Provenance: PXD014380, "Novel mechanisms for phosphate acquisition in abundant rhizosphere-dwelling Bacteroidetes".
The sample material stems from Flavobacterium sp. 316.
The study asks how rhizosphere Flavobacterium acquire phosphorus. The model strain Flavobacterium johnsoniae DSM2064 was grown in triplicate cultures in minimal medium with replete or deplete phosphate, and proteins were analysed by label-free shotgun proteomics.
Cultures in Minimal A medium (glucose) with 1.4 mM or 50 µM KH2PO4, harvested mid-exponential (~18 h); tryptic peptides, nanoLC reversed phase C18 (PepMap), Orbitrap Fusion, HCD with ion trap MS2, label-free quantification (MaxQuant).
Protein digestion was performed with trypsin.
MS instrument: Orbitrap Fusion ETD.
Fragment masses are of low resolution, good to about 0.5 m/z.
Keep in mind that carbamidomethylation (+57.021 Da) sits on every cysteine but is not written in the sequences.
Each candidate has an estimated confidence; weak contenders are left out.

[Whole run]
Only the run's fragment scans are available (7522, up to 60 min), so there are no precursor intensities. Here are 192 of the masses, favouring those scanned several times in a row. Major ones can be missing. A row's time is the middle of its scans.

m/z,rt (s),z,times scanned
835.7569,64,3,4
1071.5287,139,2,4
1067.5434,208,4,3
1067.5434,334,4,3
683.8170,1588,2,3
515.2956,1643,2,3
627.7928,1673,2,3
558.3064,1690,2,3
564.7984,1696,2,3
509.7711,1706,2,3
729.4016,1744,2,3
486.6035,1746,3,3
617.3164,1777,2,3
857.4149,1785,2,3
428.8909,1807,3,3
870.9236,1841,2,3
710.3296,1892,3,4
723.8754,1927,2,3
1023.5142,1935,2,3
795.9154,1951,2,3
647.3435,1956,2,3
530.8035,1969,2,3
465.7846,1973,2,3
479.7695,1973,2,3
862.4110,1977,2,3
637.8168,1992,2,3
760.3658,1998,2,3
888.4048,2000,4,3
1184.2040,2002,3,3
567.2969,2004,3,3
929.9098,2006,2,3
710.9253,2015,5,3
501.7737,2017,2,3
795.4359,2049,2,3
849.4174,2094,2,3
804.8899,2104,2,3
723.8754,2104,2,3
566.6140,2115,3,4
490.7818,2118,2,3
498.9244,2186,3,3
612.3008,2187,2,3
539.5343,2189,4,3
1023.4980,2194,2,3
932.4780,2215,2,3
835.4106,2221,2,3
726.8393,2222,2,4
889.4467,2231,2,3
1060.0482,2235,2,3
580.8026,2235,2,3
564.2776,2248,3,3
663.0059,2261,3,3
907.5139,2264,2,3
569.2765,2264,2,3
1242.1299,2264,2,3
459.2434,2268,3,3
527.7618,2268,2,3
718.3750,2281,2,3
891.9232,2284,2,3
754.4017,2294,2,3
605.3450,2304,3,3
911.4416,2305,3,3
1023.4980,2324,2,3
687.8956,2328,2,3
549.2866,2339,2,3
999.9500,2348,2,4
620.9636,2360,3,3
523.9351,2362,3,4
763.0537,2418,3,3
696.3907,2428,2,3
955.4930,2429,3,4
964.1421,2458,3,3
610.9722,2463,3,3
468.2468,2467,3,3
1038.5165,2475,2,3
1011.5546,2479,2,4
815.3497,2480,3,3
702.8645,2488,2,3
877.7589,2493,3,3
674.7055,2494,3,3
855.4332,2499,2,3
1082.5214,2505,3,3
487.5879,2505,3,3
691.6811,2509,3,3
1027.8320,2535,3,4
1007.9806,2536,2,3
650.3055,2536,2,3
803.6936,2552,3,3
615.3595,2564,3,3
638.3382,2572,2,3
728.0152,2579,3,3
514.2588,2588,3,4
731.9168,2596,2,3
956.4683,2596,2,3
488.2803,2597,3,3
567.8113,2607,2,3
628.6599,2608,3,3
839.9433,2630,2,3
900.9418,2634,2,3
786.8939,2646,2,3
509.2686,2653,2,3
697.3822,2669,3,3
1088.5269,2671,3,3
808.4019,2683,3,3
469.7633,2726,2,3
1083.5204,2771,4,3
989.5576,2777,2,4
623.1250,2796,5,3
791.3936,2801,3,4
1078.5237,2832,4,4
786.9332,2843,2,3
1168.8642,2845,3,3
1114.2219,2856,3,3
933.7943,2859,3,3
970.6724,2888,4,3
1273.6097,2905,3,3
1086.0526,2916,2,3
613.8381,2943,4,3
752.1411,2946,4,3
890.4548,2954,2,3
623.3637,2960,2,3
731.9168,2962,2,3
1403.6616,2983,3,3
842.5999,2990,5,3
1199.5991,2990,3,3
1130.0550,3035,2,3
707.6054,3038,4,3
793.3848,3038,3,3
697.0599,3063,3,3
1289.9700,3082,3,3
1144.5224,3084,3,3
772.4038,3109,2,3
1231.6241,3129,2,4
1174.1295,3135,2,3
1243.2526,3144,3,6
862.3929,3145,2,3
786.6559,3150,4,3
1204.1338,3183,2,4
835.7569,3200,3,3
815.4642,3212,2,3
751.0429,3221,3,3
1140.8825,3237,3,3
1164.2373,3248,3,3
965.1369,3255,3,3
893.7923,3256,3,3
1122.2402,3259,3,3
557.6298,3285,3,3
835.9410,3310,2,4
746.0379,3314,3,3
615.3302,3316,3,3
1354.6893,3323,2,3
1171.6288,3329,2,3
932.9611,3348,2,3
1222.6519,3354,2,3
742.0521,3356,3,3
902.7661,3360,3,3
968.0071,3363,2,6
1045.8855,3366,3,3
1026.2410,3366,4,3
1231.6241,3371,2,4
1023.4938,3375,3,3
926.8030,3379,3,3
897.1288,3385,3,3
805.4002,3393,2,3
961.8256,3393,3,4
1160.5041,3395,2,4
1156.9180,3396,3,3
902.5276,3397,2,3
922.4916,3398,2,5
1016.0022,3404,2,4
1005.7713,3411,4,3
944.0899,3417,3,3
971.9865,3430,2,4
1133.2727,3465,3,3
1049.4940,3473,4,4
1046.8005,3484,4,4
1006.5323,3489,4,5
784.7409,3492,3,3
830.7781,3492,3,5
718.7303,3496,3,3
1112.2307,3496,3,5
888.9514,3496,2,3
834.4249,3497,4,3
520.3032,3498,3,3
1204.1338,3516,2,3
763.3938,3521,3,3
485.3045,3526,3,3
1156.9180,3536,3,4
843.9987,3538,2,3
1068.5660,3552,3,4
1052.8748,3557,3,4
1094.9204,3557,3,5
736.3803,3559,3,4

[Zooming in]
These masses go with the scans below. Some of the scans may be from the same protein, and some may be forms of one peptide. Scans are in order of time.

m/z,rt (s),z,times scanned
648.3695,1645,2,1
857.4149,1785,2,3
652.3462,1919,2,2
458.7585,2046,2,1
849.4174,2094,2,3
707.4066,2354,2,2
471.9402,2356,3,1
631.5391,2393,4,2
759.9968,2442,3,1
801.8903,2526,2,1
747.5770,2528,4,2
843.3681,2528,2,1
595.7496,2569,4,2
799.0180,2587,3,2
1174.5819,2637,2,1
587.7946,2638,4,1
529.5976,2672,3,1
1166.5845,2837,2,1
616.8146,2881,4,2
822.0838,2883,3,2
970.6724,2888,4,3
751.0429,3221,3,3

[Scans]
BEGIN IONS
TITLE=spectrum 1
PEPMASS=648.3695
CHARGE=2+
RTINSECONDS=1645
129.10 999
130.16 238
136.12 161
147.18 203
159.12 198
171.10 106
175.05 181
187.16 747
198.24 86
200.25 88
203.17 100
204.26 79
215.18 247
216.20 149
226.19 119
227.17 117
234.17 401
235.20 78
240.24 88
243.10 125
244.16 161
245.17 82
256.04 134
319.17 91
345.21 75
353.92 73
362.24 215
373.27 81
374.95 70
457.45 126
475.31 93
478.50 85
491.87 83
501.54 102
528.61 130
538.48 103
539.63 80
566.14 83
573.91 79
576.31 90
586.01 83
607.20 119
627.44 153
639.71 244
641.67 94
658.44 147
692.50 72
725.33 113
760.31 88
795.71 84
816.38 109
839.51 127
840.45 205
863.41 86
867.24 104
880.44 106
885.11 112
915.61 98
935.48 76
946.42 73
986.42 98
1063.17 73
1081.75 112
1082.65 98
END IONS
Interpreted peaks: y_1 = 147.18; y_2 = 234.17; y_3 = 362.24; y_4 = 475.31; y_6 = 725.33; y_7 = 839.51; y_9 = 1081.75; b_2 = 215.18; b_6 = 658.44; y_1-H2O = 129.10; y_3-NH3 = 345.21; a_2 = 187.16; b_4 or y_4-H2O = 457.45; immonium Y = 136.12
Proposed peptide: TLNKNSYIKSK
Chance of being right: 0.99

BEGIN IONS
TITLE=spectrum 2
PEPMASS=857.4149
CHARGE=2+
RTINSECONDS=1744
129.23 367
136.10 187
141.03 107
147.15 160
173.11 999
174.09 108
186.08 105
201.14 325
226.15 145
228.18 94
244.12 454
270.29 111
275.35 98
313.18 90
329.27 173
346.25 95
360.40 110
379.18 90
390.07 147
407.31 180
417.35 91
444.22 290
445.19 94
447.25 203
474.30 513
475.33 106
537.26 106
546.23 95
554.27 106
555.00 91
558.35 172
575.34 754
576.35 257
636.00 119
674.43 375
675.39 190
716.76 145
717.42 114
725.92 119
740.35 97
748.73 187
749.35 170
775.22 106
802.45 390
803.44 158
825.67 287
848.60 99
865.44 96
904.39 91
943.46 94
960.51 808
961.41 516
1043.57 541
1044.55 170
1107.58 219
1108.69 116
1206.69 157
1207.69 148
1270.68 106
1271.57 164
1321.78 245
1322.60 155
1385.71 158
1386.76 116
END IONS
Interpreted peaks: y_1 = 147.15; y_3 = 417.35; y_4 = 474.30; y_5 = 575.34; y_6 = 674.43; y_7 = 802.45; y_9 = 960.51; y_10 = 1107.58; y_10 2+ = 554.27; y_11 = 1270.68; y_11 2+ = 636.00; y_12 = 1385.71; b_2 = 201.14; b_3 = 329.27; b_4 = 444.22; y_1-H2O = 129.23; y_5-NH3 = 558.35; a_2 = 173.11; prec-H2O 2+ = 848.60; immonium Y = 136.10; b_4 13C = 445.19; y_4 13C = 475.33; y_5 13C = 576.35; y_6 13C = 675.39; y_7 13C = 803.44; y_9 13C = 961.41; y_10 13C = 1108.69; y_12 13C = 1386.76
Proposed peptide: TVQDYM(+15.99)GTQVTGNRK
Chance of being right: 0.99

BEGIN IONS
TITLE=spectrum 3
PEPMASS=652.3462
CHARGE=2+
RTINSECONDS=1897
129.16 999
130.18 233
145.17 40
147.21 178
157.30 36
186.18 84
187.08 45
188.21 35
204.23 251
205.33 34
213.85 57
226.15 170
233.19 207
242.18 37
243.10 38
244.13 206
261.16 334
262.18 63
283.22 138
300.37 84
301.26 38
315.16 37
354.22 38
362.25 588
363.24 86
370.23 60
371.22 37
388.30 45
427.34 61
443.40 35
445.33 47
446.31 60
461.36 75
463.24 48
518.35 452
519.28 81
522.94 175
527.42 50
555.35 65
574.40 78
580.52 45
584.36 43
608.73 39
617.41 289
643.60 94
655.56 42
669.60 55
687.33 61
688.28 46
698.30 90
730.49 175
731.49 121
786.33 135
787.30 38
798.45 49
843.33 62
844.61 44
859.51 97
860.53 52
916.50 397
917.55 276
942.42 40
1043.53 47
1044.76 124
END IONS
Interpreted peaks: y_1 = 147.21; y_2 = 204.23; y_3 = 261.16; y_4 = 362.25; y_5 = 461.36; y_6 = 518.35; y_7 = 617.41; y_8 = 730.49; y_9 = 859.51; y_10 = 916.50; y_11 = 1044.76; y_11 2+ = 522.94; y_12 2+ = 580.52; b_2 = 145.17; b_4 = 388.30; b_5 = 445.33; b_6 = 574.40; b_7 = 687.33; b_8 = 786.33; b_9 = 843.33; b_10 = 942.42; b_11 = 1043.53; y_1-H2O = 129.16; y_2-H2O = 186.18; y_3-NH3 = 244.13; y_5-H2O = 443.40; y_7-H2O 2+ = 300.37; b_3-H2O = 242.18; b_4-H2O = 370.23; b_5-H2O = 427.34; prec-H2O 2+ = 643.60; y_4 13C = 363.24; y_6 13C = 519.28; b_8 13C = 787.30; y_9 13C = 860.53; y_10 13C = 917.55
Proposed peptide: SGDKGELVGVTGGK
Chance of being right: 0.99

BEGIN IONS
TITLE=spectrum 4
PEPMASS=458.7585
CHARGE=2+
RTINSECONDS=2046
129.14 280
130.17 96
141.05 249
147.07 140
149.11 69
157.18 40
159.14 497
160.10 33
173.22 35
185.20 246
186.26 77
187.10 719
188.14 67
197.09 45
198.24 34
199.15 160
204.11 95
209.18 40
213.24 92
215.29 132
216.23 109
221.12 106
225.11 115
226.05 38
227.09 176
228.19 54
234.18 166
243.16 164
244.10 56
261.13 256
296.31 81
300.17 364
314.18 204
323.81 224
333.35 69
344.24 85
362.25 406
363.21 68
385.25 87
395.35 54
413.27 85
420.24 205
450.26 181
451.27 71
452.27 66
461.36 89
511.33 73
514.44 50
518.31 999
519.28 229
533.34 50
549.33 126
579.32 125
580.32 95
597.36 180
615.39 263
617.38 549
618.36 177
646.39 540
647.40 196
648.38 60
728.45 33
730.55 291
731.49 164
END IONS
Against scan 3, the neutral mass is about 387.18 Da lighter. Recurring here: scan 3's y_1, y_2, y_3, y_4, y_5, y_6, y_7 and y_8. Moved by the same mass: scan 3's b_6 to 187.10 (b_2 here), b_7 to 300.17 (b_3 here).
Interpreted peaks: y_1 = 147.07; y_2 = 204.11; y_3 = 261.13; y_4 = 362.25; y_5 = 461.36; y_6 = 518.31; y_7 = 617.38; y_8 = 730.55; b_2 = 187.10; b_3 = 300.17; y_1-H2O = 129.14; y_3-H2O = 243.16; y_4-H2O = 344.24; a_2 = 159.14; y_4 13C = 363.21; y_6 13C = 519.28; y_7 13C = 618.36; y_8 13C = 731.49
Proposed peptide: GELVGVTGGK
Chance of being right: 0.99

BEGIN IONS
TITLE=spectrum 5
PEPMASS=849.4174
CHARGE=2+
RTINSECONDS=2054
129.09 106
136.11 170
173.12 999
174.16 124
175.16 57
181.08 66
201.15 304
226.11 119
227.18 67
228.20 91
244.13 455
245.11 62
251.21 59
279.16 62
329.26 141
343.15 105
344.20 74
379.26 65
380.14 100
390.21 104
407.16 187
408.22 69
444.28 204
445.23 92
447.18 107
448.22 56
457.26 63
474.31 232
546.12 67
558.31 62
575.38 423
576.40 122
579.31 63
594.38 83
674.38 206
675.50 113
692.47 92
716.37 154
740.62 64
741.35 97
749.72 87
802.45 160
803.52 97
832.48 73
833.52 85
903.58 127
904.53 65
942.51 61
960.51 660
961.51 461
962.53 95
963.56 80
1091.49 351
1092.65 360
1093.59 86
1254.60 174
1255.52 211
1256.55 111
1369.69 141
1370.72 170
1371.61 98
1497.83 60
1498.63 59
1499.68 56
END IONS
Compared with scan 2, the neutral mass is about 15.99 Da lighter. Shared peaks include that scan's b_2, b_3, b_4, y_4, y_5, y_6, y_7 and y_9. Moved by the same mass: scan 2's y_10 to 1091.49, y_11 to 1254.60, y_12 to 1369.69.
Interpreted peaks: y_4 = 474.31; y_5 = 575.38; y_6 = 674.38; y_7 = 802.45; y_8 = 903.58; y_9 = 960.51; y_10 = 1091.49; y_11 = 1254.60; y_12 = 1369.69; y_13 = 1497.83; y_13 2+ = 749.72; b_2 = 201.15; b_3 = 329.26; b_4 = 444.28; y_1-H2O = 129.09; y_4-NH3 = 457.26; y_5-NH3 = 558.31; y_9-H2O = 942.51; y_13-H2O 2+ = 740.62; a_2 = 173.12; a_5 = 579.31; immonium Y = 136.11; y_5 13C = 576.40; y_6 13C = 675.50; y_7 13C = 803.52; y_8 13C = 904.53; y_9 13C = 961.51; y_13 13C = 1498.63
Proposed peptide: TVQDYMGTQVTGNRK
Chance of being right: 0.99

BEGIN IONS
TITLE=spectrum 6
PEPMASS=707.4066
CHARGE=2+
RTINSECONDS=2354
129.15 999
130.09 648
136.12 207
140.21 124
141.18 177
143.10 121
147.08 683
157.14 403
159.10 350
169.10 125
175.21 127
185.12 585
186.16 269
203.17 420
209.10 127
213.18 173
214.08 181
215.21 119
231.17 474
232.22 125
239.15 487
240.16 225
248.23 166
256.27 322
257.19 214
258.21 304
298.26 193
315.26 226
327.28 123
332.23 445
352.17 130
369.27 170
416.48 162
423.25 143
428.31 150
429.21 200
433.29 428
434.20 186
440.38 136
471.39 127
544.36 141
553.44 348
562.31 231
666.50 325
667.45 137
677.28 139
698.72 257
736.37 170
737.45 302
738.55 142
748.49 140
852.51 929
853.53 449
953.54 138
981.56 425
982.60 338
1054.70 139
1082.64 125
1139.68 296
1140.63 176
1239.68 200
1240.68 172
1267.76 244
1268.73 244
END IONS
Interpreted peaks: y_1 = 147.08; y_3 = 332.23; y_4 = 433.29; y_5 = 562.31; y_6 = 677.28; y_7 = 748.49; b_2 = 256.27; b_3 = 369.27; b_4 = 440.38; b_5 = 553.44; b_6 = 666.50; b_7 = 737.45; b_8 = 852.51; b_9 = 981.56; b_10 = 1082.64; b_11 = 1139.68; b_12 = 1267.76; y_1-H2O = 129.15; y_2-NH3 = 258.21; y_3-NH3 = 315.26; y_5-H2O = 544.36; b_2-NH3 = 239.15; b_3-NH3 = 352.17; b_4-NH3 = 423.25; a_10 = 1054.70; prec-H2O 2+ = 698.72; b_6 13C = 667.45; b_7 13C = 738.55; b_8 13C = 853.53; b_9 13C = 982.60; b_12 13C = 1268.73
Proposed peptide: VRLAILADETGQK
Chance of being right: 0.99

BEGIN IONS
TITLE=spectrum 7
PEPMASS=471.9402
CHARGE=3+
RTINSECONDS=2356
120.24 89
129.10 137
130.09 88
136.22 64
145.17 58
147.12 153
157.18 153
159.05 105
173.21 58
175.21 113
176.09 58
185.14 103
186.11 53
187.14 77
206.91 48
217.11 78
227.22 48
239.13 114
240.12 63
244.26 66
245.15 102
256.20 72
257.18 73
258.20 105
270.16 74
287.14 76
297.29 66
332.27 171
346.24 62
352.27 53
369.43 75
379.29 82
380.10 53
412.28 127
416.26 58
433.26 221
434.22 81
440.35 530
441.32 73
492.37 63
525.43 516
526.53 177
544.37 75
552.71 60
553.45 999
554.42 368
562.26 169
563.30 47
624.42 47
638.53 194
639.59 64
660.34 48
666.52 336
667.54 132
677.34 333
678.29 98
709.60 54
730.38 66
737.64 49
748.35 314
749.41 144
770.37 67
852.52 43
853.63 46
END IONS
Same neutral mass as scan 6, in a different charge state and at about the same time. Shared peaks include that scan's b_7, b_8, y_1, y_3, y_4, y_5, y_6 and y_7.
Interpreted peaks: y_1 = 147.12; y_3 = 332.27; y_4 = 433.26; y_4 2+ = 217.11; y_5 = 562.26; y_6 = 677.34; y_7 = 748.35; b_2 = 256.20; b_3 2+ = 185.14; b_4 = 440.35; b_5 = 553.45; b_6 = 666.52; b_7 = 737.64; b_8 = 852.52; y_2-H2O = 257.18; y_2-NH3 = 258.20; y_4-NH3 = 416.26; y_5-H2O = 544.37; y_6-NH3 = 660.34; y_7-H2O = 730.38; b_2-NH3 = 239.13; b_3-NH3 = 352.27; a_5 = 525.43; y_4 13C = 434.22; b_4 13C = 441.32; b_5 13C = 554.42; y_5 13C = 563.30; b_6 13C = 667.54; y_6 13C = 678.29; y_7 13C = 749.41
Proposed peptide: VRLAILADETGQK
Chance of being right: 0.99

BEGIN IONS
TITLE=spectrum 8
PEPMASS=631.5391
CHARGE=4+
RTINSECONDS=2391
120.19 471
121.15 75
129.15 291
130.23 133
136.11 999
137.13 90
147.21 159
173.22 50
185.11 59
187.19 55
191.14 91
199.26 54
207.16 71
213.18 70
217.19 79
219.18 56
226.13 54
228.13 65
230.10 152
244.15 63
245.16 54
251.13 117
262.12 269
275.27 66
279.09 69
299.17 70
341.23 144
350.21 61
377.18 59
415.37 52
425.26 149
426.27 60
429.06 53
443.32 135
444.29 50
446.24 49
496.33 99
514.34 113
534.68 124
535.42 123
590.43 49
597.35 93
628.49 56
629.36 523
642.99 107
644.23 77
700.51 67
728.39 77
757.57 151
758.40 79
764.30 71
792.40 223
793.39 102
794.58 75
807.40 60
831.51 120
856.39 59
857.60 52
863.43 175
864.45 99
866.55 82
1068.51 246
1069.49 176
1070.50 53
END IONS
Interpreted peaks: y_1 = 147.21; y_2 = 262.12; y_3 = 425.26; y_4 = 496.33; y_5 = 597.35; y_5 2+ = 299.17; y_6 = 728.39; y_7 = 856.39; y_11 2+ = 642.99; y_13 2+ = 757.57; y_15 2+ = 866.55; b_5 = 443.32; b_6 = 514.34; b_7 = 629.36; b_8 = 792.40; b_9 = 863.43; y_1-H2O = 129.15; y_2-H2O = 244.15; b_3-NH3 = 226.13; immonium F = 120.19; immonium Y = 136.11; b_5 13C = 444.29; b_8 13C = 793.39; b_9 13C = 864.45
Proposed peptide: KGGSIADYAFNDSDPEKMTAYDK
Chance of being right: 0.99

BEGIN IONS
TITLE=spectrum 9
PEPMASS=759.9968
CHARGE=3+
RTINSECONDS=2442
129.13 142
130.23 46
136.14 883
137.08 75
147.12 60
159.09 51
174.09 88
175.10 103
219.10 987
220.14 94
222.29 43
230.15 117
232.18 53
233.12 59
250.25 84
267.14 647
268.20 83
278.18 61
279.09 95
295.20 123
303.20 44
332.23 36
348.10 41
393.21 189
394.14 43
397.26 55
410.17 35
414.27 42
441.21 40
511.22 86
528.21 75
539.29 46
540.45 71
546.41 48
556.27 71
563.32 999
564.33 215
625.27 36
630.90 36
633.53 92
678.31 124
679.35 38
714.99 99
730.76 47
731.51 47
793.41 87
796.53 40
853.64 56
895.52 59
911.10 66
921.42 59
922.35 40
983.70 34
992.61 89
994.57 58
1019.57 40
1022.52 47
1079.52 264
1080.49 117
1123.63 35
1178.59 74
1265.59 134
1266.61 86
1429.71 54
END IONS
Interpreted peaks: y_1 = 175.10; y_2 = 232.18; y_3 = 303.20; y_5 = 563.32; y_6 = 678.31; y_7 = 793.41; y_7 2+ = 397.26; y_8 = 921.42; y_9 = 1022.52; y_10 = 1079.52; y_10 2+ = 540.45; y_11 = 1178.59; y_12 = 1265.59; y_12 2+ = 633.53; y_13 2+ = 714.99; y_14 2+ = 796.53; y_15 2+ = 853.64; y_16 2+ = 911.10; y_17 2+ = 992.61; b_2 = 295.20; a_2 = 267.14; immonium Y = 136.14; y_5 13C = 564.33; y_8 13C = 922.35; y_10 13C = 1080.49; y_12 13C = 1266.61
Proposed peptide: YMYDNYYSVGTKDDPYAGR
Chance of being right: 0.99

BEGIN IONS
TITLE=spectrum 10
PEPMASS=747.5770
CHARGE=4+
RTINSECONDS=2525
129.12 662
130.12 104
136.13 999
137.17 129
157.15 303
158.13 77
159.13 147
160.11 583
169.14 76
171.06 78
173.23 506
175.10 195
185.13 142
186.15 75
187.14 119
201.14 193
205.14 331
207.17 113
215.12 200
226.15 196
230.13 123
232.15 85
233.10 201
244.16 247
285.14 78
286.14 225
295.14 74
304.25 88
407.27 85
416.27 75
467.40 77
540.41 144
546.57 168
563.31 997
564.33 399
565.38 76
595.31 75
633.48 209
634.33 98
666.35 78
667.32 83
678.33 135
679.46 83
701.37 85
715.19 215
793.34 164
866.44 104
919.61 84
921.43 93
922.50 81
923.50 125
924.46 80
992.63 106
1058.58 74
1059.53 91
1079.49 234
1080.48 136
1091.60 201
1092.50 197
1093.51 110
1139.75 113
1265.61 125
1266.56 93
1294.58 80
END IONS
Against scan 9, the neutral mass is about 709.31 Da heavier. The peaks in common include scan 9's y_7, y_8, y_10, y_10 2+, y_12, y_12 2+, y_13 2+ and y_17 2+.
Interpreted peaks: y_1 = 175.10; y_2 = 232.15; y_5 = 563.31; y_6 = 678.33; y_7 = 793.34; y_8 = 921.43; y_10 = 1079.49; y_10 2+ = 540.41; y_12 = 1265.61; y_12 2+ = 633.48; y_13 2+ = 715.19; y_17 2+ = 992.63; y_19 2+ = 1139.75; b_2 = 233.10; b_3 = 304.25; y_1-H2O = 157.15; y_3-H2O = 285.14; a_2 = 205.14; b_2-H2O or y_2-NH3 = 215.12; b_3-H2O or y_3-NH3 = 286.14; immonium Y = 136.13; y_5 13C = 564.33; y_10 13C = 1080.48; y_12 13C = 1266.56
Proposed peptide: MTAYDKYMYDNYYSVGTKDDPYAGR
Chance of being right: 0.99

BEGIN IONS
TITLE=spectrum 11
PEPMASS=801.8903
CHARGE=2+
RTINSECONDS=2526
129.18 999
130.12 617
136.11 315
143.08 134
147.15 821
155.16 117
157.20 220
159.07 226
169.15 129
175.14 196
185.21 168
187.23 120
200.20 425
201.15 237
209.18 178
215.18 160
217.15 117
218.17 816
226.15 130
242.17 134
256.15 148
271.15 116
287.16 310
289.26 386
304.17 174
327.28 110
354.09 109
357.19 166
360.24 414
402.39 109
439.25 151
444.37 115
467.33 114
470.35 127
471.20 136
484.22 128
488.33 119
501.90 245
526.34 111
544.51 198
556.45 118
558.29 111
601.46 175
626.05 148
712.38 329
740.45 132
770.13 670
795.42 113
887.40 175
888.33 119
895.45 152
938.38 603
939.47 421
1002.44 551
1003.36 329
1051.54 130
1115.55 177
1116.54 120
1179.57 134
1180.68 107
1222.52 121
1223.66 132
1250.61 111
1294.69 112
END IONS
Interpreted peaks: y_1 = 147.15; y_2 = 218.17; y_3 = 289.26; y_4 = 360.24; y_5 = 488.33; y_6 = 601.46; b_2 = 304.17; b_3 = 467.33; b_5 = 740.45; b_6 = 887.40; b_6 2+ = 444.37; b_7 = 1002.44; b_7 2+ = 501.90; b_8 = 1115.55; b_8 2+ = 558.29; y_1-H2O = 129.18; y_2-H2O = 200.20; y_3-H2O = 271.15; y_5-H2O = 470.35; b_2-NH3 = 287.16; a_3 = 439.25; a_4 = 526.34; a_5 = 712.38; immonium Y = 136.11; immonium W = 159.07; b_6 13C = 888.33; b_7 13C = 1003.36; b_8 13C = 1116.54
Proposed peptide: FRYSWM(+15.99)DIQAAAK
Chance of being right: 0.99

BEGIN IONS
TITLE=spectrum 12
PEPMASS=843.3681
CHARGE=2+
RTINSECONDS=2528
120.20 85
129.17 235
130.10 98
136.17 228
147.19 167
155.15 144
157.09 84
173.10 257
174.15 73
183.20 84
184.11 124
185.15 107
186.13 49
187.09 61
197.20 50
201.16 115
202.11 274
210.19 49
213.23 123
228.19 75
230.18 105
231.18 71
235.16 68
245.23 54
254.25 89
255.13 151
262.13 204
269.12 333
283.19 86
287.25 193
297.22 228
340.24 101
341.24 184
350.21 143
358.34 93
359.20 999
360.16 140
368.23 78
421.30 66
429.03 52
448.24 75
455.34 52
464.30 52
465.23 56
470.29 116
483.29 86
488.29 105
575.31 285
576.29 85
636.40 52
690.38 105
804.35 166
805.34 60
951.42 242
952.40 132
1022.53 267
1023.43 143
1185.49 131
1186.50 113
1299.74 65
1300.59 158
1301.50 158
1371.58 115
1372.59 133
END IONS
Interpreted peaks: y_1 = 147.19; y_4 = 488.29; y_5 = 575.31; y_6 = 690.38; y_7 = 804.35; y_8 = 951.42; y_9 = 1022.53; y_10 = 1185.49; y_11 = 1300.59; y_12 = 1371.58; b_3 = 202.11; y_1-H2O = 129.17; y_4-H2O = 470.29; b_3-H2O = 184.11; b_4-H2O = 297.22; b_5-H2O = 368.23; b_6-H2O = 483.29; a_4 = 287.25; a_7 = 636.40; immonium F = 120.20; immonium Y = 136.17; y_5 13C = 576.29; y_7 13C = 805.34; y_8 13C = 952.40; y_9 13C = 1023.43; y_10 13C = 1186.50; y_11 13C = 1301.50
Proposed peptide: GGSIADYAFNDSDPEK
Chance of being right: 0.99

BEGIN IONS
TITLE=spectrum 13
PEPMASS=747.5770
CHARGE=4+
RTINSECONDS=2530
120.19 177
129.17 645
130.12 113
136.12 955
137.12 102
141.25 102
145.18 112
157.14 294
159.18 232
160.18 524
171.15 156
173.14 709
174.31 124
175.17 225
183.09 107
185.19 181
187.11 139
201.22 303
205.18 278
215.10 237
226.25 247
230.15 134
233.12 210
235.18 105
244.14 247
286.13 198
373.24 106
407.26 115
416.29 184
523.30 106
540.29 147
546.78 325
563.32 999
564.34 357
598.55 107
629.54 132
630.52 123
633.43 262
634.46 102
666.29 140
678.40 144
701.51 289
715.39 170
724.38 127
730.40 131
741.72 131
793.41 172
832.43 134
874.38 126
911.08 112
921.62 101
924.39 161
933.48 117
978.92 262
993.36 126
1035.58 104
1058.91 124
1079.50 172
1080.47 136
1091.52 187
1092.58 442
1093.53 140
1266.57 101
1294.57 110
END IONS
The same precursor as scan 10 and at about the same time. Recurring here: that scan's y_1, y_5, y_6, y_7, y_8, y_10, y_10 2+ and y_12 2+.
Interpreted peaks: y_1 = 175.17; y_5 = 563.32; y_6 = 678.40; y_7 = 793.41; y_8 = 921.62; y_10 = 1079.50; y_10 2+ = 540.29; y_12 2+ = 633.43; y_16 2+ = 911.08; b_2 = 233.12; y_1-H2O = 157.14; a_2 = 205.18; b_2-H2O or y_2-NH3 = 215.10; b_3-H2O or y_3-NH3 = 286.13; immonium Y = 136.12; y_5 13C = 564.34; y_10 13C = 1080.47
Proposed peptide: MTAYDKYMYDNYYSVGTKDDPYAGR
Chance of being right: 0.90

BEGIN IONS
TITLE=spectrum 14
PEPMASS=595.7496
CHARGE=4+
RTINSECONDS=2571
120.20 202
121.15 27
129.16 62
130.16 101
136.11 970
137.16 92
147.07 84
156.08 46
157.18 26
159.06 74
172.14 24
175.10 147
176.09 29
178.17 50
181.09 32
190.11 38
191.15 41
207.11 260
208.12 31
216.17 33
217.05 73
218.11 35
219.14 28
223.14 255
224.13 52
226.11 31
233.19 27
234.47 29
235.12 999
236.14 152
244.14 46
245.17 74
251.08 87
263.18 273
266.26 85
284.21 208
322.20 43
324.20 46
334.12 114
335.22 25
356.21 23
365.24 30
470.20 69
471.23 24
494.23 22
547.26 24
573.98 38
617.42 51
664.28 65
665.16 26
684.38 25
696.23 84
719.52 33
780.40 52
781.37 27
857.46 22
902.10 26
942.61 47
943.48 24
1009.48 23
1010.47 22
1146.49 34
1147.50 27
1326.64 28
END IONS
Interpreted peaks: y_1 = 147.07; y_2 = 284.21; y_3 = 470.20; y_4 = 617.42; y_5 = 780.40; y_7 = 1009.48; y_8 = 1146.49; y_10 2+ = 696.23; y_14 2+ = 942.61; b_2 = 263.18; b_3 = 334.12; y_1-H2O = 129.16; y_1-NH3 = 130.16; y_2-H2O = 266.26; b_2-H2O = 245.17; a_2 = 235.12; immonium F = 120.20; immonium Y = 136.11; immonium W = 159.06; y_3 13C = 471.23; y_5 13C = 781.37; y_8 13C = 1147.50
Proposed peptide: DFAYSYNEPM(+15.99)HNDYFWHK
Chance of being right: 0.99

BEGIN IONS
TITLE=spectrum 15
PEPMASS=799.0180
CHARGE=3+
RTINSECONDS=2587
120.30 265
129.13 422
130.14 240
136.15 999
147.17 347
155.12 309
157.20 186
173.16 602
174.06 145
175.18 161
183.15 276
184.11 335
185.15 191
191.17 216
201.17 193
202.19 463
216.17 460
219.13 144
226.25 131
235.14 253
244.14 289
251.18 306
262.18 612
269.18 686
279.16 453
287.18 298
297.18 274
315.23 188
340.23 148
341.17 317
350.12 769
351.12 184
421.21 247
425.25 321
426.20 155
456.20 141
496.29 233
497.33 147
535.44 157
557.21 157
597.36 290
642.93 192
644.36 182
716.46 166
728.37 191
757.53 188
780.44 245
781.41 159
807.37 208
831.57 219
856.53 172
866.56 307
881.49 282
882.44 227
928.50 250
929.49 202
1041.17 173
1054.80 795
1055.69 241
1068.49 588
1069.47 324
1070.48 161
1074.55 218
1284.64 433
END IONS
Against scan 8, the neutral mass is about 128.10 Da lighter. Shared peaks include scan 8's y_3, y_4, y_5, y_6, y_7, y_11 2+, y_13 2+ and y_15 2+. Shifted by that mass: scan 8's b_5 to 315.23 (b_4 here).
Interpreted peaks: y_1 = 147.17; y_2 = 262.18; y_3 = 425.25; y_4 = 496.29; y_5 = 597.36; y_6 = 728.37; y_7 = 856.53; y_11 = 1284.64; y_11 2+ = 642.93; y_13 2+ = 757.53; y_15 2+ = 866.56; y_18 2+ = 1041.17; b_3 = 202.19; b_4 = 315.23; b_6 2+ = 251.18; y_1-H2O = 129.13; y_2-H2O = 244.14; b_3-H2O = 184.11; b_4-H2O = 297.18; a_4 = 287.18; immonium Y = 136.15
Proposed peptide: GGSIADYAFNDSDPEKMTAYDK
Chance of being right: 0.99

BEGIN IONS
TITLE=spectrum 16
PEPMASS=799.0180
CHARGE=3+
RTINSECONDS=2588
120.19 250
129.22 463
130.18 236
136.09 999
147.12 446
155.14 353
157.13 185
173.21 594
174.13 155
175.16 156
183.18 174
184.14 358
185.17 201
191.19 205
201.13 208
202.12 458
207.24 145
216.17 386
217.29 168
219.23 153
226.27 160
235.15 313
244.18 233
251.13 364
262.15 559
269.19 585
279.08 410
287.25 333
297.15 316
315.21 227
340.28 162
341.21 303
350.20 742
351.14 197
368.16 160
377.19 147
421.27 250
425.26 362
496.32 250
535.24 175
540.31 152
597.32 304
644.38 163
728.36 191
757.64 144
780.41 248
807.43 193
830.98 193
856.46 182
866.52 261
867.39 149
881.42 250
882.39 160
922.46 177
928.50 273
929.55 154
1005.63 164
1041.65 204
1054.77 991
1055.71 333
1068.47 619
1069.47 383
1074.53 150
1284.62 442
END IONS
The same precursor as scan 15 and at about the same time. Shared peaks include scan 15's y_3, y_4, y_5, y_6, y_7, y_11, y_13 2+ and y_15 2+.
Interpreted peaks: y_1 = 147.12; y_2 = 262.15; y_3 = 425.26; y_4 = 496.32; y_5 = 597.32; y_6 = 728.36; y_7 = 856.46; y_11 = 1284.62; y_13 2+ = 757.64; y_14 2+ = 830.98; y_15 2+ = 866.52; y_17 2+ = 1005.63; y_21 3+ = 780.41; b_3 = 202.12; b_4 = 315.21; y_1-H2O = 129.22; y_2-H2O = 244.18; b_3-H2O = 184.14; b_4-H2O = 297.15; b_5-H2O or b_8 2+ = 368.16; immonium F = 120.19; immonium Y = 136.09
Proposed peptide: GGSIADYAFNDSDPEKMTAYDK
Chance of being right: 0.99

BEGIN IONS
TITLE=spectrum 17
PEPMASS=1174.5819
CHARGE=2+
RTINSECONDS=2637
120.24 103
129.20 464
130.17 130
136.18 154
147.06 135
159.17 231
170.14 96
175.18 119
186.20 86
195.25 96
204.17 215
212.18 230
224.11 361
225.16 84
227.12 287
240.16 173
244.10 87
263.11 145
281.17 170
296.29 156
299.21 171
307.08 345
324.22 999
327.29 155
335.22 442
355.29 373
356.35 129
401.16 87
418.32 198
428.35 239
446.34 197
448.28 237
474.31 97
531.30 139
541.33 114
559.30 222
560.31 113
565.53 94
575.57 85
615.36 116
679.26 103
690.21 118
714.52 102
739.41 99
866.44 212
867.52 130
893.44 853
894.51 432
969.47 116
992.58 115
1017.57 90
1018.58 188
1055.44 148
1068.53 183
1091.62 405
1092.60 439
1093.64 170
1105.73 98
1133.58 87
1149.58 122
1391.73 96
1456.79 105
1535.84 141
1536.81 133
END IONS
Interpreted peaks: y_1 = 147.06; y_2 = 204.17; y_3 = 335.22; y_4 = 448.28; y_7 = 739.41; y_9 = 893.44; y_10 = 992.58; y_11 = 1105.73; b_2 = 324.22; y_1-H2O = 129.20; y_2-H2O = 186.20; b_13-NH3 = 1535.84; b_20-H2O 2+ = 1092.60; a_2 = 296.29; immonium F = 120.24; immonium Y = 136.18; y_9 13C = 894.51; b_13-NH3 13C = 1536.81
Proposed peptide: WHPEKPYGM(+15.99)TLVPGGSFIMGK
Chance of being right: 0.90

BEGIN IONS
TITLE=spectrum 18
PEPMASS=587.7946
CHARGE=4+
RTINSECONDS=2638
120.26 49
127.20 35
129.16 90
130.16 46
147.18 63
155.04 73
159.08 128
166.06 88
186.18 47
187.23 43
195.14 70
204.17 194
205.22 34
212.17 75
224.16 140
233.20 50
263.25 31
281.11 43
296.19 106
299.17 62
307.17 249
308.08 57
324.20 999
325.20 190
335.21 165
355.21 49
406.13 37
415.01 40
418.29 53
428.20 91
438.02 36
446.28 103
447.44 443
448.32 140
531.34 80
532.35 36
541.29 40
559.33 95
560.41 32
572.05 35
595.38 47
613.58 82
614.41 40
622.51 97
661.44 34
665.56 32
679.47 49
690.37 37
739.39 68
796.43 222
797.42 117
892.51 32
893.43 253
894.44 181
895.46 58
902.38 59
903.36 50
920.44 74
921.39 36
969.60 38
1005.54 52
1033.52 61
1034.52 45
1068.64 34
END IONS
The same neutral mass as scan 17, at another charge and at about the same time. Shared peaks include scan 17's b_2, y_1, y_2, y_3, y_4, y_7 and y_9.
Interpreted peaks: y_1 = 147.18; y_2 = 204.17; y_3 = 335.21; y_4 = 448.32; y_5 = 595.38; y_7 = 739.39; y_8 = 796.43; y_9 = 893.43; y_9 2+ = 447.44; b_2 = 324.20; b_10 2+ = 622.51; y_1-H2O = 129.16; y_2-H2O = 186.18; b_2-NH3 = 307.17; b_7-H2O = 920.44; b_10-H2O 2+ = 613.58; a_2 = 296.19; immonium W = 159.08; y_8 13C = 797.42; y_9 13C = 894.44
Proposed peptide: WHPEKPYGM(+15.99)TLVPGGSFIMGK
Chance of being right: 0.99

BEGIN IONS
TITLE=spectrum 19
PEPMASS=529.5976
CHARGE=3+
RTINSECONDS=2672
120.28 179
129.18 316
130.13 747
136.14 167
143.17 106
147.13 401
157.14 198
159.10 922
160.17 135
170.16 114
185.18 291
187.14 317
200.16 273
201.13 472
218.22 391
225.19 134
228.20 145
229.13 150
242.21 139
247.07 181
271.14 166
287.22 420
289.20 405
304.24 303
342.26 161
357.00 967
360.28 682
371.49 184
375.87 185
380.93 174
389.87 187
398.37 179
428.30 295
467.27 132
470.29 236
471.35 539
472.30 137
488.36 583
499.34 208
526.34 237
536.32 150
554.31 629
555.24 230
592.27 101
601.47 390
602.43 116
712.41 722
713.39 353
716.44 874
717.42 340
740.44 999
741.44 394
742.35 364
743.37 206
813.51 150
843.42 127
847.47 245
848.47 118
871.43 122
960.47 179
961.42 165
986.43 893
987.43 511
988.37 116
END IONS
Compared with scan 11, this peptide measures about 16.00 Da lighter. Recurring here: that scan's b_3, b_5, y_1, y_2, y_3, y_4, y_5 and y_6. Shifted by that mass: scan 11's b_6 to 871.43, b_7 to 986.43.
Interpreted peaks: y_1 = 147.13; y_2 = 218.22; y_3 = 289.20; y_4 = 360.28; y_5 = 488.36; y_6 = 601.47; y_7 = 716.44; y_8 = 847.47; b_2 = 304.24; b_3 = 467.27; b_4 = 554.31; b_5 = 740.44; b_6 = 871.43; b_7 = 986.43; y_1-H2O = 129.18; y_2-H2O = 200.16; y_4-H2O = 342.26; y_5-H2O = 470.29; b_2-NH3 = 287.22; b_4-H2O = 536.32; a_4 = 526.34; immonium Y = 136.14; immonium W = 159.10; b_4 13C = 555.24; y_6 13C = 602.43; y_7 13C = 717.42; b_5 13C = 741.44; y_8 13C = 848.47; b_7 13C = 987.43
Proposed peptide: FRYSWMDIQAAAK
Chance of being right: 0.99

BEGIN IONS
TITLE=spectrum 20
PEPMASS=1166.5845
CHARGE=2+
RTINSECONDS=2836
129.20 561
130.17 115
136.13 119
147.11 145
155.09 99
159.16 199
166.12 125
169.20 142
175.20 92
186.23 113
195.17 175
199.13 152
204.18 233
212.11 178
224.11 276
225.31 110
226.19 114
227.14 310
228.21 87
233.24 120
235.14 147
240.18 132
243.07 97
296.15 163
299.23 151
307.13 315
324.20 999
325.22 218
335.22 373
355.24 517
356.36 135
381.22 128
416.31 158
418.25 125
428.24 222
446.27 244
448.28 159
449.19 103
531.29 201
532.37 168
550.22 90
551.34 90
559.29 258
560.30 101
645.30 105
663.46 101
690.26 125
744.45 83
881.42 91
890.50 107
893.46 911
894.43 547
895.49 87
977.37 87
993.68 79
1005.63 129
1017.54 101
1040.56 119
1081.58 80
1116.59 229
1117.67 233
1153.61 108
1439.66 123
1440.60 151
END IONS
Relative to scan 17, the neutral mass is about 15.99 Da lighter. Shared peaks include scan 17's b_2, y_1, y_2, y_3, y_4 and y_9.
Interpreted peaks: y_1 = 147.11; y_2 = 204.18; y_3 = 335.22; y_4 = 448.28; y_9 = 893.46; b_2 = 324.20; b_4 = 550.22; b_12 = 1439.66; y_1-H2O = 129.20; y_2-H2O = 186.23; a_2 = 296.15; immonium Y = 136.13; y_9 13C = 894.43
Proposed peptide: WHPEKPYGMTLVPGGSFIMGK
Chance of being right: 0.90

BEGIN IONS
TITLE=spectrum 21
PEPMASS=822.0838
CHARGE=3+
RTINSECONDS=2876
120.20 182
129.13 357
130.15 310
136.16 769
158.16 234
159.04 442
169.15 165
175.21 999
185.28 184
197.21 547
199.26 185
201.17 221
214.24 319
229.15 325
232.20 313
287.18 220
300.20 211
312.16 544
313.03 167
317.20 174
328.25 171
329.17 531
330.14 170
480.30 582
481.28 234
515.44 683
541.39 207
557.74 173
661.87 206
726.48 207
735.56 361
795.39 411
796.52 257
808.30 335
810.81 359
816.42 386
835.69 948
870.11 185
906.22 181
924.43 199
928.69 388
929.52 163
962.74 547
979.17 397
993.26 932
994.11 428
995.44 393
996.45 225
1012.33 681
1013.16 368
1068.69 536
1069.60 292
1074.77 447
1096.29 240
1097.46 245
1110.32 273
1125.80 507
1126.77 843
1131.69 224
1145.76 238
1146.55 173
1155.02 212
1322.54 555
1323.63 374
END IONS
Interpreted peaks: y_1 = 175.21; y_3 = 317.20; y_4 = 480.30; y_6 = 795.39; y_7 = 924.43; y_8 = 995.44; y_11 = 1322.54; y_14 2+ = 870.11; y_16 2+ = 962.74; y_17 2+ = 1012.33; y_18 2+ = 1068.69; b_2 = 214.24; b_3 = 329.17; b_5 = 541.39; b_6 2+ = 328.25; b_9 2+ = 515.44; b_13 2+ = 735.56; b_15 2+ = 835.69; b_16 2+ = 928.69; b_17 2+ = 993.26; b_18 2+ = 1074.77; b_19 2+ = 1110.32; b_20 2+ = 1145.76; y_1-NH3 = 158.16; y_3-NH3 = 300.20; b_3-NH3 = 312.16; y_11 2+ or b_12-H2O 2+ = 661.87; b_7 or b_13-H2O 2+ = 726.48; prec-H2O 3+ = 816.42; immonium F = 120.20; immonium Y = 136.16; immonium W = 159.04; y_4 13C = 481.28; y_8 13C = 996.45; y_11 13C = 1323.63
Proposed peptide: GRDLVNAFRLPTEAEWEYAAR
Chance of being right: 0.99

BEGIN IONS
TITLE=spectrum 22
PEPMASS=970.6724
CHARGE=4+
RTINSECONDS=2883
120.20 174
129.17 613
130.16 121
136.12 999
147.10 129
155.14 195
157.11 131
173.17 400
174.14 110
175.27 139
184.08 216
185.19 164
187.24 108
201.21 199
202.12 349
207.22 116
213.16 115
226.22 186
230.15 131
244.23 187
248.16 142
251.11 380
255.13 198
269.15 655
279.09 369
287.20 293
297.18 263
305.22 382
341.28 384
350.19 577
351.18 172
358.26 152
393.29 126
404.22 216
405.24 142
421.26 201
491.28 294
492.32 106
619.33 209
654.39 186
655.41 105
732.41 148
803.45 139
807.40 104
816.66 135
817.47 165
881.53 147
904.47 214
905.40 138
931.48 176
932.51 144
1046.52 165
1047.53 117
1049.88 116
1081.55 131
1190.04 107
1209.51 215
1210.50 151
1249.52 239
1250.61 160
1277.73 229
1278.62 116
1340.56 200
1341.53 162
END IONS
Relative to scan 15, this peptide measures about 1484.63 Da heavier. Shared peaks include that scan's b_3, b_6 2+ and y_1.
Interpreted peaks: y_1 = 147.10; y_2 = 248.16; y_3 = 305.22; y_4 = 404.22; y_5 = 491.28; y_6 = 654.39; y_7 = 817.47; y_8 = 931.48; y_9 = 1046.52; y_10 = 1209.51; y_11 = 1340.56; b_3 = 202.12; b_6 2+ = 251.11; y_1-H2O = 129.17; y_2-H2O = 230.15; b_3-H2O = 184.08; b_4-H2O = 297.18; y_3-H2O or a_4 = 287.20; immonium F = 120.20; immonium Y = 136.12; y_5 13C = 492.32; y_6 13C = 655.41; y_9 13C = 1047.53; y_10 13C = 1210.50
Proposed peptide: GGSIADYAFNDSDPEKMTAYDKYMYDNYYSVGTK
Chance of being right: 0.90

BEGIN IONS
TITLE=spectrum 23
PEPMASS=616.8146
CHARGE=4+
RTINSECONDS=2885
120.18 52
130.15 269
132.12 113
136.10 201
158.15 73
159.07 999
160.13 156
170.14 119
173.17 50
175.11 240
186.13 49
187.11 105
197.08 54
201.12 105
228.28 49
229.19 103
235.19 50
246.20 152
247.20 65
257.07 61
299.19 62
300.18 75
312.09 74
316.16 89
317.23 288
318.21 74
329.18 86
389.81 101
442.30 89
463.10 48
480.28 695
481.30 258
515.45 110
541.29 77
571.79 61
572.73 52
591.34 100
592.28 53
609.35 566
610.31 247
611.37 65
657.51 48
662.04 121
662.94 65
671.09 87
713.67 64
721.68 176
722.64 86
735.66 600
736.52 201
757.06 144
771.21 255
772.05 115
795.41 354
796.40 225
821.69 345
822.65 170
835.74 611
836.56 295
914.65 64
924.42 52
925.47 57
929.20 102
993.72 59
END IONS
The same neutral mass as scan 21, at another charge and at about the same time. Shared peaks include that scan's b_9 2+, b_13 2+, b_15 2+, y_1, y_3, y_4, y_6 and y_7.
Interpreted peaks: y_1 = 175.11; y_2 = 246.20; y_3 = 317.23; y_4 = 480.28; y_5 = 609.35; y_6 = 795.41; y_7 = 924.42; b_3 = 329.18; b_4 = 442.30; b_5 = 541.29; b_9 2+ = 515.45; b_10 2+ = 571.79; b_12 2+ = 671.09; b_13 2+ = 735.66; b_14 2+ = 771.21; b_15 2+ = 835.74; y_1-NH3 = 158.15; y_2-NH3 = 229.19; y_3-H2O = 299.19; y_3-NH3 = 300.18; y_5-H2O = 591.34; b_2-NH3 = 197.08; b_3-NH3 = 312.09; a_2 = 186.13; y_11 2+ or b_12-H2O 2+ = 662.04; immonium F = 120.18; immonium Y = 136.10; immonium W = 159.07; y_4 13C = 481.30; y_5 13C = 610.31
Proposed peptide: GRDLVNAFRLPTEAEWEYAAR
Chance of being right: 0.99

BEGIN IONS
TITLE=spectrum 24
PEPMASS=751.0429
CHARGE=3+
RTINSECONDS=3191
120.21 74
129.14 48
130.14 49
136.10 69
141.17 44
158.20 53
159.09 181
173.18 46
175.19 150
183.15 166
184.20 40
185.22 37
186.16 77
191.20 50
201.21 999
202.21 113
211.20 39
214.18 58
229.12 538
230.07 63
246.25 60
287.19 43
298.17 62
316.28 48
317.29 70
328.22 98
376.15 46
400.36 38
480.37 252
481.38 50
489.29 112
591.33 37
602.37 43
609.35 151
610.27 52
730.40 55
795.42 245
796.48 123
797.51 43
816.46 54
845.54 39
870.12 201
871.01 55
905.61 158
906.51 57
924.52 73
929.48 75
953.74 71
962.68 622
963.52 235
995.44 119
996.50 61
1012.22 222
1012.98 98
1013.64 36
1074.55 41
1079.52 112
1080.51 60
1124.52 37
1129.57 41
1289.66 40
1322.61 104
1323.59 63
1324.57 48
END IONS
Relative to scan 23, the neutral mass is about 213.12 Da lighter. Shared peaks include that scan's y_1, y_2, y_3, y_4, y_5, y_6 and y_7. Moved by the same mass: that scan's b_4 to 229.12 (b_2 here), b_5 to 328.22 (b_3 here).
Interpreted peaks: y_1 = 175.19; y_2 = 246.25; y_3 = 317.29; y_4 = 480.37; y_5 = 609.35; y_6 = 795.42; y_7 = 924.52; y_8 = 995.44; y_9 = 1124.52; y_11 = 1322.61; y_14 2+ = 870.12; y_15 2+ = 905.61; y_16 2+ = 962.68; y_17 2+ = 1012.22; b_2 = 229.12; b_3 = 328.22; b_7 = 816.46; b_8 = 929.48; y_1-NH3 = 158.20; y_5-H2O = 591.33; b_2-H2O = 211.20; a_2 = 201.21; immonium F = 120.21; immonium Y = 136.10; immonium W = 159.09; y_4 13C = 481.38; y_5 13C = 610.27; y_8 13C = 996.50; y_11 13C = 1323.59
Proposed peptide: DLVNAFRLPTEAEWEYAAR
Chance of being right: 0.99

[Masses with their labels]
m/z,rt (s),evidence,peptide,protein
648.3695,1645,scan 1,TLNKNSYIKSK,GldK (A0A1G5KD68)
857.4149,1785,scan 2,TVQDYM(+15.99)GTQVTGNRK,GldK (A0A1G5KD68)
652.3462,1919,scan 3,SGDKGELVGVTGGK,GldK (A0A1G5KD68)
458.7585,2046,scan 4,GELVGVTGGK,GldK (A0A1G5KD68)
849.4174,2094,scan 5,TVQDYMGTQVTGNRK,GldK (A0A1G5KD68)
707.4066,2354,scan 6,VRLAILADETGQK,GldK (A0A1G5KD68)
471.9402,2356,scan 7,VRLAILADETGQK,GldK (A0A1G5KD68)
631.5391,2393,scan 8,KGGSIADYAFNDSDPEKMTAYDK,GldK (A0A1G5KD68)
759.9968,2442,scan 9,YMYDNYYSVGTKDDPYAGR,GldK (A0A1G5KD68)
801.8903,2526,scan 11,FRYSWM(+15.99)DIQAAAK,GldK (A0A1G5KD68)
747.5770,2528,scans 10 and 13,MTAYDKYMYDNYYSVGTKDDPYAGR,GldK (A0A1G5KD68)
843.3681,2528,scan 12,GGSIADYAFNDSDPEK,GldK (A0A1G5KD68)
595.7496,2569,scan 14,DFAYSYNEPM(+15.99)HNDYFWHK,GldK (A0A1G5KD68)
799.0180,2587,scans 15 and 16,GGSIADYAFNDSDPEKMTAYDK,GldK (A0A1G5KD68)
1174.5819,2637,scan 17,WHPEKPYGM(+15.99)TLVPGGSFIMGK,GldK (A0A1G5KD68)
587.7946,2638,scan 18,WHPEKPYGM(+15.99)TLVPGGSFIMGK,GldK (A0A1G5KD68)
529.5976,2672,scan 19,FRYSWMDIQAAAK,GldK (A0A1G5KD68)
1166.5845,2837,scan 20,WHPEKPYGMTLVPGGSFIMGK,GldK (A0A1G5KD68)
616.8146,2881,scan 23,GRDLVNAFRLPTEAEWEYAAR,GldK (A0A1G5KD68)
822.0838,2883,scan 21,GRDLVNAFRLPTEAEWEYAAR,GldK (A0A1G5KD68)
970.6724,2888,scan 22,GGSIADYAFNDSDPEKMTAYDKYMYDNYYSVGTK,GldK (A0A1G5KD68)
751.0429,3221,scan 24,DLVNAFRLPTEAEWEYAAR,GldK (A0A1G5KD68)

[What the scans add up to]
- Scans 1, 2, 3, 4, 5, 6, 7, 8, 9, 10, 11, 12, 13, 14, 15, 16, 17, 18, 19, 20, 21, 22, 23 and 24: 16 peptides of GldK (pkn1_2, A0A1G5KD68, Flavobacterium anhuiense). These scans cover residues 20-54, 101-113, 121-162, 210-222, 249-266, 289-299, 302-322 and 449-463 of its 464 residues.